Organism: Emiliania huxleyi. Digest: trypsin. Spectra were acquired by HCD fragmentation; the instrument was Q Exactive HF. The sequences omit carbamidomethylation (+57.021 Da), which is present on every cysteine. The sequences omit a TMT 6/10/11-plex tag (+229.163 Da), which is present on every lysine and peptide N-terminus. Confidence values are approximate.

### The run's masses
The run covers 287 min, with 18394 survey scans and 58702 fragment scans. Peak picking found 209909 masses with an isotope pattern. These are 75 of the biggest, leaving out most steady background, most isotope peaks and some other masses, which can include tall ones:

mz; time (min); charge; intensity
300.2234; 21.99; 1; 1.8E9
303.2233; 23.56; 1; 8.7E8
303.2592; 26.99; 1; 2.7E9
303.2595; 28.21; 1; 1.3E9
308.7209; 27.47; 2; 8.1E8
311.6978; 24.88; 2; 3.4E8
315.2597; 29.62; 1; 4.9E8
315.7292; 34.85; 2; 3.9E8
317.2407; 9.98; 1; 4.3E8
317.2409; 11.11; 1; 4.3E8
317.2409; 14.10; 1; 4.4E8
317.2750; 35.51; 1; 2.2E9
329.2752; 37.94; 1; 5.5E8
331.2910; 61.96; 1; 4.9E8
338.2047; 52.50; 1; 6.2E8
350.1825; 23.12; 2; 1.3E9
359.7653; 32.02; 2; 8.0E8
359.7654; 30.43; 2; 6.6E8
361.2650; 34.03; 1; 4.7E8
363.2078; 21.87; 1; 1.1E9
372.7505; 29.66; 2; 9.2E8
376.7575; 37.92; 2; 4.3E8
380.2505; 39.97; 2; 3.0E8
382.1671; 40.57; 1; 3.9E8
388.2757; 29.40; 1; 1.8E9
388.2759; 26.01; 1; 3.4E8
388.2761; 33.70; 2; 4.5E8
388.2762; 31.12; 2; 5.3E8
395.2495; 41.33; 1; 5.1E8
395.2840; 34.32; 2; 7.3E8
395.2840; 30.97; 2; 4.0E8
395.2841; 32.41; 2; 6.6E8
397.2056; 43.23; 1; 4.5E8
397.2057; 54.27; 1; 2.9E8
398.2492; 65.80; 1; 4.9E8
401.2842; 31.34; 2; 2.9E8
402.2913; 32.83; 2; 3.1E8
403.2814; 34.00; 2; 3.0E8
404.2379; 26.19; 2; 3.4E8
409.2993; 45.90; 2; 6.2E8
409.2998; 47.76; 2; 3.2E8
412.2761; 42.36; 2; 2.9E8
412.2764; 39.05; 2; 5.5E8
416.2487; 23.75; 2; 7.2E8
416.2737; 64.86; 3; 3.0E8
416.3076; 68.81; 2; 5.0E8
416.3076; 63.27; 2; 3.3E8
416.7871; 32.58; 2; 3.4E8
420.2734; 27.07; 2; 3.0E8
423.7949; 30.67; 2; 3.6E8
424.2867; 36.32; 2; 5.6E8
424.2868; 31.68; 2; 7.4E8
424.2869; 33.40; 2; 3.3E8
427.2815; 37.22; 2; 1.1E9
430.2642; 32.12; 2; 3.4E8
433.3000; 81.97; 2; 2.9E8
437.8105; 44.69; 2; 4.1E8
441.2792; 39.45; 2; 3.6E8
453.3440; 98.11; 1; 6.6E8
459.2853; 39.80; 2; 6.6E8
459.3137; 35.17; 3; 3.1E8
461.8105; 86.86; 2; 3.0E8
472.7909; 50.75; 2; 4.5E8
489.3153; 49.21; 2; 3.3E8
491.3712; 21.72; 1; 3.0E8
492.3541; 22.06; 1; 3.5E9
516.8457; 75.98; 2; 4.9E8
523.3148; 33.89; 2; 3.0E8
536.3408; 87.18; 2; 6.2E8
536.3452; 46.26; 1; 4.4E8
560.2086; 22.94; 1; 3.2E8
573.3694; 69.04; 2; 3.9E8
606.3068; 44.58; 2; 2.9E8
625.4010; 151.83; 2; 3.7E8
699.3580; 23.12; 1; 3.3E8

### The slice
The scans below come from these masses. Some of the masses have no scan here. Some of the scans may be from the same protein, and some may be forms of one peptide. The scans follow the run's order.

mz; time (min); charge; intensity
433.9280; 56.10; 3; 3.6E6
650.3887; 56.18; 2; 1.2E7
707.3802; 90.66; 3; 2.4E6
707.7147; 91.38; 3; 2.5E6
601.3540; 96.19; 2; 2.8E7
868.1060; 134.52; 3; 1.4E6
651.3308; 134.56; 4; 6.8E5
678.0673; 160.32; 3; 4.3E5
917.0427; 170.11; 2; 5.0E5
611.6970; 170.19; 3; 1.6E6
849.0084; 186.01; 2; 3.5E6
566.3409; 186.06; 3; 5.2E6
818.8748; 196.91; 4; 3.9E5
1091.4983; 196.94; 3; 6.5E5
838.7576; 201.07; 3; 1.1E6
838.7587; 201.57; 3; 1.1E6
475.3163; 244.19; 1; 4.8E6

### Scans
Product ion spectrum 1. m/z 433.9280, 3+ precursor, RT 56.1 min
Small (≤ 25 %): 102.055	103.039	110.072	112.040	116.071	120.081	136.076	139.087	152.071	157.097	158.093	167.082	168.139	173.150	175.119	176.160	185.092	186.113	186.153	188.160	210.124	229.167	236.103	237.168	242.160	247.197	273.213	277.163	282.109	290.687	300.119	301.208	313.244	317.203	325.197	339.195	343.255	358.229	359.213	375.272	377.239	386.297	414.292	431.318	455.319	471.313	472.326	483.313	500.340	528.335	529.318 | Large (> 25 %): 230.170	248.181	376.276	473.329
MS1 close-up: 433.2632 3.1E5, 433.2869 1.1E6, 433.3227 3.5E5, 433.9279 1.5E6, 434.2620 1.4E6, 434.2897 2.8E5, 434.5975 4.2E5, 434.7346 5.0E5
Assignments: 376.276 [y1], 473.329 [y2], 237.168 [y2++], 301.208 [b1], 414.292 [b2], 528.335 [b3], 455.319 [y2-H2O], 273.213 [a1], 386.297 [a2], 500.340 [a3], 282.109 [int. PSD-H2O], 300.119 [int. PSD], 230.170 [tag ion]
Putative IDs: {"ALNPSDPK": "probable"}
From: Uncharacterized protein (EMIHUDRAFT_433371, R1FUT4)

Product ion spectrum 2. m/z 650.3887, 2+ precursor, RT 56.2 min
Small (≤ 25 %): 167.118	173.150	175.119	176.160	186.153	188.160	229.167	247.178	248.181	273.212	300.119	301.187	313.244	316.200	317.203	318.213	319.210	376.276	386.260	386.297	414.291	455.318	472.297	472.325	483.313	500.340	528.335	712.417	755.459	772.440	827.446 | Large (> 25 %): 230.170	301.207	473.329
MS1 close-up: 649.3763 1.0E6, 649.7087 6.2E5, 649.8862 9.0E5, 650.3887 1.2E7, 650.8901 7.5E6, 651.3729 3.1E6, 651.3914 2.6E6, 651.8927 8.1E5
Same neutral mass as scan 1, at another charge and at about the same time. The peaks in common include that scan's b1, b2, b3, y1 and y2.
Assignments: 376.276 [y1], 473.329 [y2], 772.440 [y5], 301.207 [b1], 414.291 [b2], 528.335 [b3], 712.417 [b5], 827.446 [b6], 455.318 [y2-H2O], 273.212 [a1], 386.297 [a2], 500.340 [a3], 300.119 [int. PSD], 230.170 [tag ion]
Putative IDs: {"ALNPSDPK": "confident"}
From: Uncharacterized protein (EMIHUDRAFT_433371, R1FUT4)

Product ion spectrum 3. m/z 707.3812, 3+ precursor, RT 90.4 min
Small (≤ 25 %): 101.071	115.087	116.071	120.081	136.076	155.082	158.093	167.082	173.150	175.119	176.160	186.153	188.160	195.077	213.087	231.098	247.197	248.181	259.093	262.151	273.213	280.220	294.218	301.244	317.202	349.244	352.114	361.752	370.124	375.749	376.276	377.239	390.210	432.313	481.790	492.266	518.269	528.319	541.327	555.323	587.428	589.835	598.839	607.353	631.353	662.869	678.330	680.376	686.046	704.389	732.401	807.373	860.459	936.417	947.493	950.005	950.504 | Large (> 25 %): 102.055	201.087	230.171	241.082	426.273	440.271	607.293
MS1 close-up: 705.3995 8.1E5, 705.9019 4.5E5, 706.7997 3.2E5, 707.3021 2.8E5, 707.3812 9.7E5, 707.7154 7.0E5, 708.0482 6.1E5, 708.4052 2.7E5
Assignments: 175.119 [y1], 262.151 [y2], 390.210 [y3], 518.269 [y4], 631.353 [y5], 732.401 [y6], 860.459 [y7], 947.493 [y8], 587.428 [b1], 294.218 [b1++], 375.749 [b2++], 440.271 [b3++], 158.093 [y1-NH3], 686.046 [precursor-CH4SO+++], 101.071 [Q immonium], 102.055 [E immonium], 120.081 [F immonium], 136.076 [Y immonium], 230.171 [tag ion]
Putative IDs: {"KYEM[Oxidation]FSQTLQQSR": "confident"}
From: Cell division cycle protein 48 (EMIHUDRAFT_439359, R1B302)

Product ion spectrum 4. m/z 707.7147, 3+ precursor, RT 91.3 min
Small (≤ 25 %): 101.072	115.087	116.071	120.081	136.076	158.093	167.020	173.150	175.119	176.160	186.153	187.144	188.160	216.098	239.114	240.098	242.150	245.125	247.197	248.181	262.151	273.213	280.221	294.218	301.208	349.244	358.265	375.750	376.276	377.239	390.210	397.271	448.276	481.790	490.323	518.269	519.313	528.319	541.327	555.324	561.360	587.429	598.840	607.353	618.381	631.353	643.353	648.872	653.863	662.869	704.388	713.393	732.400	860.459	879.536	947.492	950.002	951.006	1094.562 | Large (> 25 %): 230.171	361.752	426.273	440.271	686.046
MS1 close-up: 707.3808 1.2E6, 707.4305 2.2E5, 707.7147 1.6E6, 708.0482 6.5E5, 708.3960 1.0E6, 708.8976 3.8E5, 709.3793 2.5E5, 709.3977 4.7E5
Assignments: 175.119 [y1], 262.151 [y2], 390.210 [y3], 518.269 [y4], 631.353 [y5], 732.400 [y6], 860.459 [y7], 947.492 [y8], 1094.562 [y9], 587.429 [b1], 294.218 [b1++], 375.750 [b2++], 879.536 [b3], 440.271 [b3++], 158.093 [y1-NH3], 245.125 [y2-NH3], 686.046 [precursor-CH4SO+++], 101.072 [Q immonium], 120.081 [F immonium], 136.076 [Y immonium], 230.171 [tag ion]
Putative IDs: {"KYEM[Oxidation]FSQTLQQSR as its M+1 isotope": "confident"}
From: Cell division cycle protein 48 (EMIHUDRAFT_439359, R1B302)

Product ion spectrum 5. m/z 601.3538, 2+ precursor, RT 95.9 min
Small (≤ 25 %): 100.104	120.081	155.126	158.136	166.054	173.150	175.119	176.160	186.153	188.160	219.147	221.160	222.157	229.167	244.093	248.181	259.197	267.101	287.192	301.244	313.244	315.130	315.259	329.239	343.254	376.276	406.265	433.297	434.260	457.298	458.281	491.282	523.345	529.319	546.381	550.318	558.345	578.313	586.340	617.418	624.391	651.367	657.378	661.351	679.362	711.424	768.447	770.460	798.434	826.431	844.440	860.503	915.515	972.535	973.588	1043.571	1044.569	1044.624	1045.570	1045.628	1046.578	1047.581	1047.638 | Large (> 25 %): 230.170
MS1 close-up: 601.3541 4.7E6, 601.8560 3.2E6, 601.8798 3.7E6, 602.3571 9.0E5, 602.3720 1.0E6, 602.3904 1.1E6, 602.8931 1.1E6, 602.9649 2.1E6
Assignments: 376.276 [y1], 523.345 [y2], 624.391 [y3], 711.424 [y4], 768.447 [y5], 915.515 [y6], 287.192 [b1], 434.260 [b2], 491.282 [b3], 578.313 [b4], 679.362 [b5], 826.431 [b6], 661.351 [b5-H2O], 259.197 [a1], 406.265 [a2], 550.318 [a4], 651.367 [a5], 798.434 [a6], 120.081 [F immonium], 230.170 [tag ion]
Putative IDs: {"GFGSTFK": "confident"}
From: Cell division cycle protein 48 (EMIHUDRAFT_439359, R1B302)

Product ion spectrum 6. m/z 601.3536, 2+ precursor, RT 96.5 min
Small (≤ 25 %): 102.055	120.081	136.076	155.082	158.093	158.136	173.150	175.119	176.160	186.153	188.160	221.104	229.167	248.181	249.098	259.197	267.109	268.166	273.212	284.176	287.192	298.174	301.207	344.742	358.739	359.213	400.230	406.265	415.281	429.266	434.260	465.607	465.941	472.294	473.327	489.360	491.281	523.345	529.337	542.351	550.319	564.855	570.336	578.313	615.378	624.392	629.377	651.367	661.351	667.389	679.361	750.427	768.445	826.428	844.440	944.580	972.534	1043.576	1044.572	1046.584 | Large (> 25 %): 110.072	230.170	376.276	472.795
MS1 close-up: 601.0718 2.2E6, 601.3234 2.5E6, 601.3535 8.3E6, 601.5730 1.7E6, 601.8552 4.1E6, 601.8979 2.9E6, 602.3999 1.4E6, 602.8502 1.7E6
The same precursor as scan 5. Recurring here: scan 5's b3, b4, b5, b6, y1, y2, y3 and y5.
Assignments: 376.276 [y1], 523.345 [y2], 624.392 [y3], 768.445 [y5], 287.192 [b1], 434.260 [b2], 491.281 [b3], 578.313 [b4], 679.361 [b5], 826.428 [b6], 661.351 [b5-H2O], 259.197 [a1], 406.265 [a2], 550.319 [a4], 651.367 [a5], 120.081 [F immonium], 230.170 [tag ion]
Putative IDs: {"GFGSTFK": "confident"}
From: Cell division cycle protein 48 (EMIHUDRAFT_439359, R1B302)

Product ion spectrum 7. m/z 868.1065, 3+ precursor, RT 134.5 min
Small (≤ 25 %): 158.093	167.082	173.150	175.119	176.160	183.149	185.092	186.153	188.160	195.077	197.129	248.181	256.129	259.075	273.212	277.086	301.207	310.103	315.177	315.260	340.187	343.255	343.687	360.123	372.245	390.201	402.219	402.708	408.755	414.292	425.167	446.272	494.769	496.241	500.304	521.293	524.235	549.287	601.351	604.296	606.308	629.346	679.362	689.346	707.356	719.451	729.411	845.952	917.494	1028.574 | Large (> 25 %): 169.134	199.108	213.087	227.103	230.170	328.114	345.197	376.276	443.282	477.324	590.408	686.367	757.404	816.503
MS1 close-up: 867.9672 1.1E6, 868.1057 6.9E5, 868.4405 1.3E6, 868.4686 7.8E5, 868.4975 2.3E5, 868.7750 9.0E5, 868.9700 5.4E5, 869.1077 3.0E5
Assignments: 376.276 [y1], 477.324 [y2], 590.408 [y3], 719.451 [y4], 816.503 [y5], 408.755 [y5++], 301.207 [b1], 372.245 [b2], 443.282 [b3], 500.304 [b4], 629.346 [b5], 686.367 [b6], 757.404 [b7], 273.212 [a1], 601.351 [a5], 729.411 [a7], 328.114 [int. PDD], 340.187 [int. PEI], 425.167 [int. PDDP], 524.235 [int. PDDPV], 230.170 [tag ion]
Putative IDs: {"AAAGEGAM[Oxidation]ETEPDDPVPEITK": "confident"}
From: Cell division cycle protein 48 (EMIHUDRAFT_439359, R1B302)

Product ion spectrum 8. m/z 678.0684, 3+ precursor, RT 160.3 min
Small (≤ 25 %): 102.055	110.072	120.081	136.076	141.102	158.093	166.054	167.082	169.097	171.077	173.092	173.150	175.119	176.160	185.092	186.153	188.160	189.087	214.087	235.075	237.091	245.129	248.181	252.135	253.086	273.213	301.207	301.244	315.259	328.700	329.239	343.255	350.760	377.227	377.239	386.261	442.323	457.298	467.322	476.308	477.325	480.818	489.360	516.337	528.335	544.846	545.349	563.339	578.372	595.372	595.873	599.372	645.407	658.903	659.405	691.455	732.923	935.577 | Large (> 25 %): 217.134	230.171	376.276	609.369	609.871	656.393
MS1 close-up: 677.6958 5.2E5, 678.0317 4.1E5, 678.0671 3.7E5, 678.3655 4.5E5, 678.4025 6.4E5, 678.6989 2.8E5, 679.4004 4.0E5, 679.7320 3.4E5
Assignments: 376.276 [y1], 477.325 [y2], 578.372 [y3], 691.455 [y4], 935.577 [y6], 386.261 [b2], 457.298 [b3], 528.335 [b4], 599.372 [b5], 656.393 [b6], 120.081 [F immonium], 230.171 [tag ion]
Putative IDs: {"GVAAAGPATTAPFLTTK": "confident"}
From: NADP-dependent oxidoreductase domain-containing protein (EHUX00137_LOCUS48134, A0A7S3U3L3)

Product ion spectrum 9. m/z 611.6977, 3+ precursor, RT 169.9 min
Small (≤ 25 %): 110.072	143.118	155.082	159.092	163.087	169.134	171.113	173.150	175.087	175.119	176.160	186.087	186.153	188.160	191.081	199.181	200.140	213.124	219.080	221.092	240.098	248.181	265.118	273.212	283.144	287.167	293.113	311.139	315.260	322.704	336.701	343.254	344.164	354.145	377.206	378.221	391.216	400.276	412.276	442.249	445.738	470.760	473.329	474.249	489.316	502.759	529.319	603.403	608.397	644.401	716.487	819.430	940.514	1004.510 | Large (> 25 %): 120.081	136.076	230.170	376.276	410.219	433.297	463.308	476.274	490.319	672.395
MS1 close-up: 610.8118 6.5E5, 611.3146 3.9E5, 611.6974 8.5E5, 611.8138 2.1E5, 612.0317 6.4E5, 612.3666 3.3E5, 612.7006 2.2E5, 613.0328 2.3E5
Assignments: 376.276 [y1], 433.297 [y2], 490.319 [y3], 603.403 [y4], 716.487 [y5], 377.206 [b1], 476.274 [b2], 672.395 [b4], 819.430 [b5], 1004.510 [b8], 412.276 [b2-CH4SO], 608.397 [b4-CH4SO], 940.514 [b8-CH4SO], 644.401 [a4], 186.087 [int. AGG], 344.164 [int. PVM[Oxidation]], 230.170 [tag ion]
Putative IDs: {"M[Oxidation]VPVM[Oxidation]AGGILLGGK": "confident"}
From: Uncharacterized protein (EMIHUDRAFT_433371, R1FUT4)

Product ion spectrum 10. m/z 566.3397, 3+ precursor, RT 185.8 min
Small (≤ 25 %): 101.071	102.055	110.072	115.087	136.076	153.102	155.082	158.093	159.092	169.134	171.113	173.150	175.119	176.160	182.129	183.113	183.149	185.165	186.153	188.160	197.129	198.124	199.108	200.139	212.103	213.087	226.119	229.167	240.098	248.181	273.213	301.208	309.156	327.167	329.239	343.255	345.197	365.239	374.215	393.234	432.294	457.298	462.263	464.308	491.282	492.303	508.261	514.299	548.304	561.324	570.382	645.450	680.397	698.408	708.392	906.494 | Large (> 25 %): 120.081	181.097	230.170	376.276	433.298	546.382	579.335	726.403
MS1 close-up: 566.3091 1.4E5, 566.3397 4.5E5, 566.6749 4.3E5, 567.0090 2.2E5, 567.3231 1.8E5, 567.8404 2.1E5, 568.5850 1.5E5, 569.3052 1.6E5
Assignments: 376.276 [y1], 433.298 [y2], 546.382 [y3], 645.450 [y4], 393.234 [b1], 492.303 [b2], 579.335 [b3], 726.403 [b4], 561.324 [b3-H2O], 708.392 [b4-H2O], 906.494 [b6-H2O], 365.239 [a1], 464.308 [a2], 698.408 [a4], 171.113 [int. LG], 181.097 [int. PT-H2O], 199.108 [int. PT], 309.156 [int. PTQ-H2O], 327.167 [int. PTQ], 101.071 [Q immonium], 120.081 [F immonium], 136.076 [Y immonium], 230.170 [tag ion]
Putative IDs: {"YVSFPTQVLGK": "confident"}
From: Uncharacterized protein (EMIHUDRAFT_433371, R1FUT4)

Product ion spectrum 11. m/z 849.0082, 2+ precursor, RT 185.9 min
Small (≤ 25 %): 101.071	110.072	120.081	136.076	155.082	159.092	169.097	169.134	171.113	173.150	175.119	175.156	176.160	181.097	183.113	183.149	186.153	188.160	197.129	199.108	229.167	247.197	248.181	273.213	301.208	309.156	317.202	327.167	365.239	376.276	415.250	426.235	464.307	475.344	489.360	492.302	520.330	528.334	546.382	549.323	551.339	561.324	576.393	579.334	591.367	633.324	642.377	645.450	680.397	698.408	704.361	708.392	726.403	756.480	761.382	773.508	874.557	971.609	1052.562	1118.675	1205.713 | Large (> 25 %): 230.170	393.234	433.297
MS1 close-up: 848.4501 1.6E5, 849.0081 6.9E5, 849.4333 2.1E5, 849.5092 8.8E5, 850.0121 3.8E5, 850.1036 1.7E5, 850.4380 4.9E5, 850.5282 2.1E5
The same neutral mass as scan 10, in a different charge state and at about the same time. Shared peaks include that scan's b1, b2, b3, b4, y1, y2, y3 and y4.
Assignments: 376.276 [y1], 433.297 [y2], 546.382 [y3], 645.450 [y4], 773.508 [y5], 874.557 [y6], 971.609 [y7], 1118.675 [y8], 1205.713 [y9], 393.234 [b1], 492.302 [b2], 579.334 [b3], 726.403 [b4], 1052.562 [b7], 756.480 [y5-NH3], 561.324 [b3-H2O], 708.392 [b4-H2O], 365.239 [a1], 464.307 [a2], 551.339 [a3], 698.408 [a4], 171.113 [int. LG], 181.097 [int. PT-H2O], 199.108 [int. PT], 309.156 [int. PTQ-H2O], 327.167 [int. PTQ], 426.235 [int. PTQV], 101.071 [Q immonium], 120.081 [F immonium], 136.076 [Y immonium], 230.170 [tag ion]
Putative IDs: {"YVSFPTQVLGK": "confident"}
From: Uncharacterized protein (EMIHUDRAFT_433371, R1FUT4)

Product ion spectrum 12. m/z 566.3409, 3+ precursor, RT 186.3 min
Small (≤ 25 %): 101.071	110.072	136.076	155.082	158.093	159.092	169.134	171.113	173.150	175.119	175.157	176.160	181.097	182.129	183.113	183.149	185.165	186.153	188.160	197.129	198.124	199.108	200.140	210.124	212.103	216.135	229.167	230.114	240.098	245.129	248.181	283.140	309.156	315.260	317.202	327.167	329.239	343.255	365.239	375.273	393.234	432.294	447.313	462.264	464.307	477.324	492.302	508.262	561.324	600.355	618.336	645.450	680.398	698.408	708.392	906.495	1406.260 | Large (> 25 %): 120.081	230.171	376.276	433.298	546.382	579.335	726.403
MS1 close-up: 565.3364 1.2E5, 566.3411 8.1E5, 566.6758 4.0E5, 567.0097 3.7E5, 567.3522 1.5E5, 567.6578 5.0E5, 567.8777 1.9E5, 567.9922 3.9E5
The same neutral mass as scan 11, in a different charge state and at about the same time. Recurring here: that scan's b1, b2, b3, b4, y1, y2, y3 and y4.
Assignments: 376.276 [y1], 433.298 [y2], 546.382 [y3], 645.450 [y4], 393.234 [b1], 492.302 [b2], 579.335 [b3], 726.403 [b4], 561.324 [b3-H2O], 708.392 [b4-H2O], 906.495 [b6-H2O], 365.239 [a1], 464.307 [a2], 698.408 [a4], 171.113 [int. LG], 181.097 [int. PT-H2O], 199.108 [int. PT], 212.103 [int. TQ-H2O], 230.114 [int. TQ], 245.129 [int. FP], 309.156 [int. PTQ-H2O], 327.167 [int. PTQ], 101.071 [Q immonium], 120.081 [F immonium], 136.076 [Y immonium], 230.171 [tag ion]
Putative IDs: {"YVSFPTQVLGK": "confident"}
From: Uncharacterized protein (EMIHUDRAFT_433371, R1FUT4)

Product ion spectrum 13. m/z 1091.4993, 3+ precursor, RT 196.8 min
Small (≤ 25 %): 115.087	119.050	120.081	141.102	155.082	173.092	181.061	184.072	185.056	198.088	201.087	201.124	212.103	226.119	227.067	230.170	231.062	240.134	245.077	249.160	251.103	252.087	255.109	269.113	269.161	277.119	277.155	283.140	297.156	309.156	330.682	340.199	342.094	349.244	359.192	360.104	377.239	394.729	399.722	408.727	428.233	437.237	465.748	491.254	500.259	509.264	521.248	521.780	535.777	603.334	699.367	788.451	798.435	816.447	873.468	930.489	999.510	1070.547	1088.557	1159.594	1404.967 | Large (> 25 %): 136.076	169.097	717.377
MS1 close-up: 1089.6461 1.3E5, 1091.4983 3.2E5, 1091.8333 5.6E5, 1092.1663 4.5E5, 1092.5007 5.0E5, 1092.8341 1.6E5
Assignments: 269.113 [y2], 377.239 [b1], 603.334 [b3], 717.377 [b5], 816.447 [b6], 873.468 [b7], 930.489 [b8], 1088.557 [b10], 1159.594 [b11], 251.103 [y2-H2O], 699.367 [b5-H2O], 798.435 [b6-H2O], 999.510 [b9-H2O], 1070.547 [b10-H2O], 349.244 [a1], 788.451 [a6], 141.102 [int. AP-CO], 155.082 [int. AT-H2O], 169.097 [int. AP], 173.092 [int. AT], 201.087 [int. EA], 227.067 [int. ED-H2O], 231.062 [int. DD], 240.134 [int. AAP], 245.077 [int. ED], 249.160 [int. LY-CO], 277.119 [int. FE], 277.155 [int. LY], 297.156 [int. PAAG], 342.094 [int. EDD-H2O], 360.104 [int. EDD], 120.081 [F immonium], 136.076 [Y immonium], 230.170 [tag ion]
Putative IDs: {"FPEGGVGGSAAPAAGAGGGFEATAAEDDEDLYS": "probable"}
From: Cell division cycle protein 48 (EMIHUDRAFT_439359, R1B302)

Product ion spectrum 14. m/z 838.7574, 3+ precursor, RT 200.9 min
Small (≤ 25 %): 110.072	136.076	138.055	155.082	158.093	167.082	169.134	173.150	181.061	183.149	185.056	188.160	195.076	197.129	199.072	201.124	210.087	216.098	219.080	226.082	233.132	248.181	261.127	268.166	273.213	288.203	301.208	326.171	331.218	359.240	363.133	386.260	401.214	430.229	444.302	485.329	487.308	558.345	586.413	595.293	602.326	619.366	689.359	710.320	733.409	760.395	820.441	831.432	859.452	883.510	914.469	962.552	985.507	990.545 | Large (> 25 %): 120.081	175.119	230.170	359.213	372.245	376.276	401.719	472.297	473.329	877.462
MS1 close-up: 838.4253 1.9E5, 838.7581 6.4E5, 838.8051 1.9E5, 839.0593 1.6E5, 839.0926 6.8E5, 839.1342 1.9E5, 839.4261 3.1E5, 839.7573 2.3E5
Assignments: 175.119 [y1], 288.203 [y2], 359.240 [y3], 602.326 [y5], 689.359 [y6], 760.395 [y7], 831.432 [y8], 359.213 [b1], 472.297 [b2], 619.366 [b3], 733.409 [b4], 820.441 [b5], 877.462 [b6], 990.545 [b7], 158.093 [y1-NH3], 914.469 [y9-CH4SO], 985.507 [y10-CH4SO], 859.452 [b6-H2O], 331.218 [a1], 444.302 [a2], 962.552 [a7], 363.133 [int. SQM[Oxidation]], 120.081 [F immonium], 230.170 [tag ion]
Putative IDs: {"EIFNSGISQM[Oxidation]LAM[Oxidation]AASNEALR": "confident"}
From: Uncharacterized protein (EMIHUDRAFT_433371, R1FUT4)

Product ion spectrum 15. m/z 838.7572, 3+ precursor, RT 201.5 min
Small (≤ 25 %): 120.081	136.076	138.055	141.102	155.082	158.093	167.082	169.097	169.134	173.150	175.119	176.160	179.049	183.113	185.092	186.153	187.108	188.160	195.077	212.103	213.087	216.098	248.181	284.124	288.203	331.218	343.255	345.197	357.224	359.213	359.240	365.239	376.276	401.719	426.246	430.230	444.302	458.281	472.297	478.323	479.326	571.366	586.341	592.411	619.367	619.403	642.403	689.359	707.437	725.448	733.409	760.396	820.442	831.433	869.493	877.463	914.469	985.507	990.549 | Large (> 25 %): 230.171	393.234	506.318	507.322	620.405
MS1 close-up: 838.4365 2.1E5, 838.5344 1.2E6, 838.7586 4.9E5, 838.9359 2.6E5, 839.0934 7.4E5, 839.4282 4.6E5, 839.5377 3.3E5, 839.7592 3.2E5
Same precursor as scan 14. Recurring here: scan 14's b6, b7, y1, y2, y3, y6, y7 and y8.
Assignments: 175.119 [y1], 288.203 [y2], 359.240 [y3], 689.359 [y6], 760.396 [y7], 831.433 [y8], 359.213 [b1], 472.297 [b2], 619.367 [b3], 733.409 [b4], 820.442 [b5], 877.463 [b6], 990.549 [b7], 158.093 [y1-NH3], 914.469 [y9-CH4SO], 985.507 [y10-CH4SO], 331.218 [a1], 444.302 [a2], 120.081 [F immonium], 230.171 [tag ion]
Putative IDs: {"EIFNSGISQM[Oxidation]LAM[Oxidation]AASNEALR": "confident"}
From: Uncharacterized protein (EMIHUDRAFT_433371, R1FUT4)

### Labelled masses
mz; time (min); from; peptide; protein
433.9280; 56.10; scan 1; ALNPSDPK; Uncharacterized protein (R1FUT4)
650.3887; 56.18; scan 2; ALNPSDPK; Uncharacterized protein (R1FUT4)
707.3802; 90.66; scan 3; KYEM[Oxidation]FSQTLQQSR; Cell division cycle protein 48 (R1B302)
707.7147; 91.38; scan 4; KYEM[Oxidation]FSQTLQQSR as its M+1 isotope; Cell division cycle protein 48 (R1B302)
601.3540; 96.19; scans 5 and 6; GFGSTFK; Cell division cycle protein 48 (R1B302)
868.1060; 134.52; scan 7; AAAGEGAM[Oxidation]ETEPDDPVPEITK; Cell division cycle protein 48 (R1B302)
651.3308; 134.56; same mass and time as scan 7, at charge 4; AAAGEGAM[Oxidation]ETEPDDPVPEITK; Cell division cycle protein 48 (R1B302)
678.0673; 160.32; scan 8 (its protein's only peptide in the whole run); GVAAAGPATTAPFLTTK; NADP-dependent oxidoreductase domain-containing protein (A0A7S3U3L3) (rests on one peptide)
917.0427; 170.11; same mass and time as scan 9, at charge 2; M[Oxidation]VPVM[Oxidation]AGGILLGGK; Uncharacterized protein (R1FUT4)
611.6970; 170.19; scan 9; M[Oxidation]VPVM[Oxidation]AGGILLGGK; Uncharacterized protein (R1FUT4)
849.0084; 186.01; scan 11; YVSFPTQVLGK; Uncharacterized protein (R1FUT4)
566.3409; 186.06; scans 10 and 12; YVSFPTQVLGK; Uncharacterized protein (R1FUT4)
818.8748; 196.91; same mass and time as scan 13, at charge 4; FPEGGVGGSAAPAAGAGGGFEATAAEDDEDLYS; Cell division cycle protein 48 (R1B302)
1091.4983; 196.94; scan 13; FPEGGVGGSAAPAAGAGGGFEATAAEDDEDLYS; Cell division cycle protein 48 (R1B302)
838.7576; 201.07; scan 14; EIFNSGISQM[Oxidation]LAM[Oxidation]AASNEALR; Uncharacterized protein (R1FUT4)
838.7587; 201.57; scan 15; EIFNSGISQM[Oxidation]LAM[Oxidation]AASNEALR; Uncharacterized protein (R1FUT4)
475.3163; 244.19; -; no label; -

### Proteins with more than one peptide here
- Scans 1, 2, 9, 10, 11, 12, 14 and 15: 4 peptides of Uncharacterized protein (EMIHUDRAFT_433371, R1FUT4). These scans cover residues 83-114, 118-131 and 194-201 of its 334 residues.
- Scans 3, 4, 5, 6, 7 and 13: 4 peptides of Cell division cycle protein 48 (EMIHUDRAFT_439359, R1B302). These scans cover residues 707-727 and 748-800 of its 800 residues.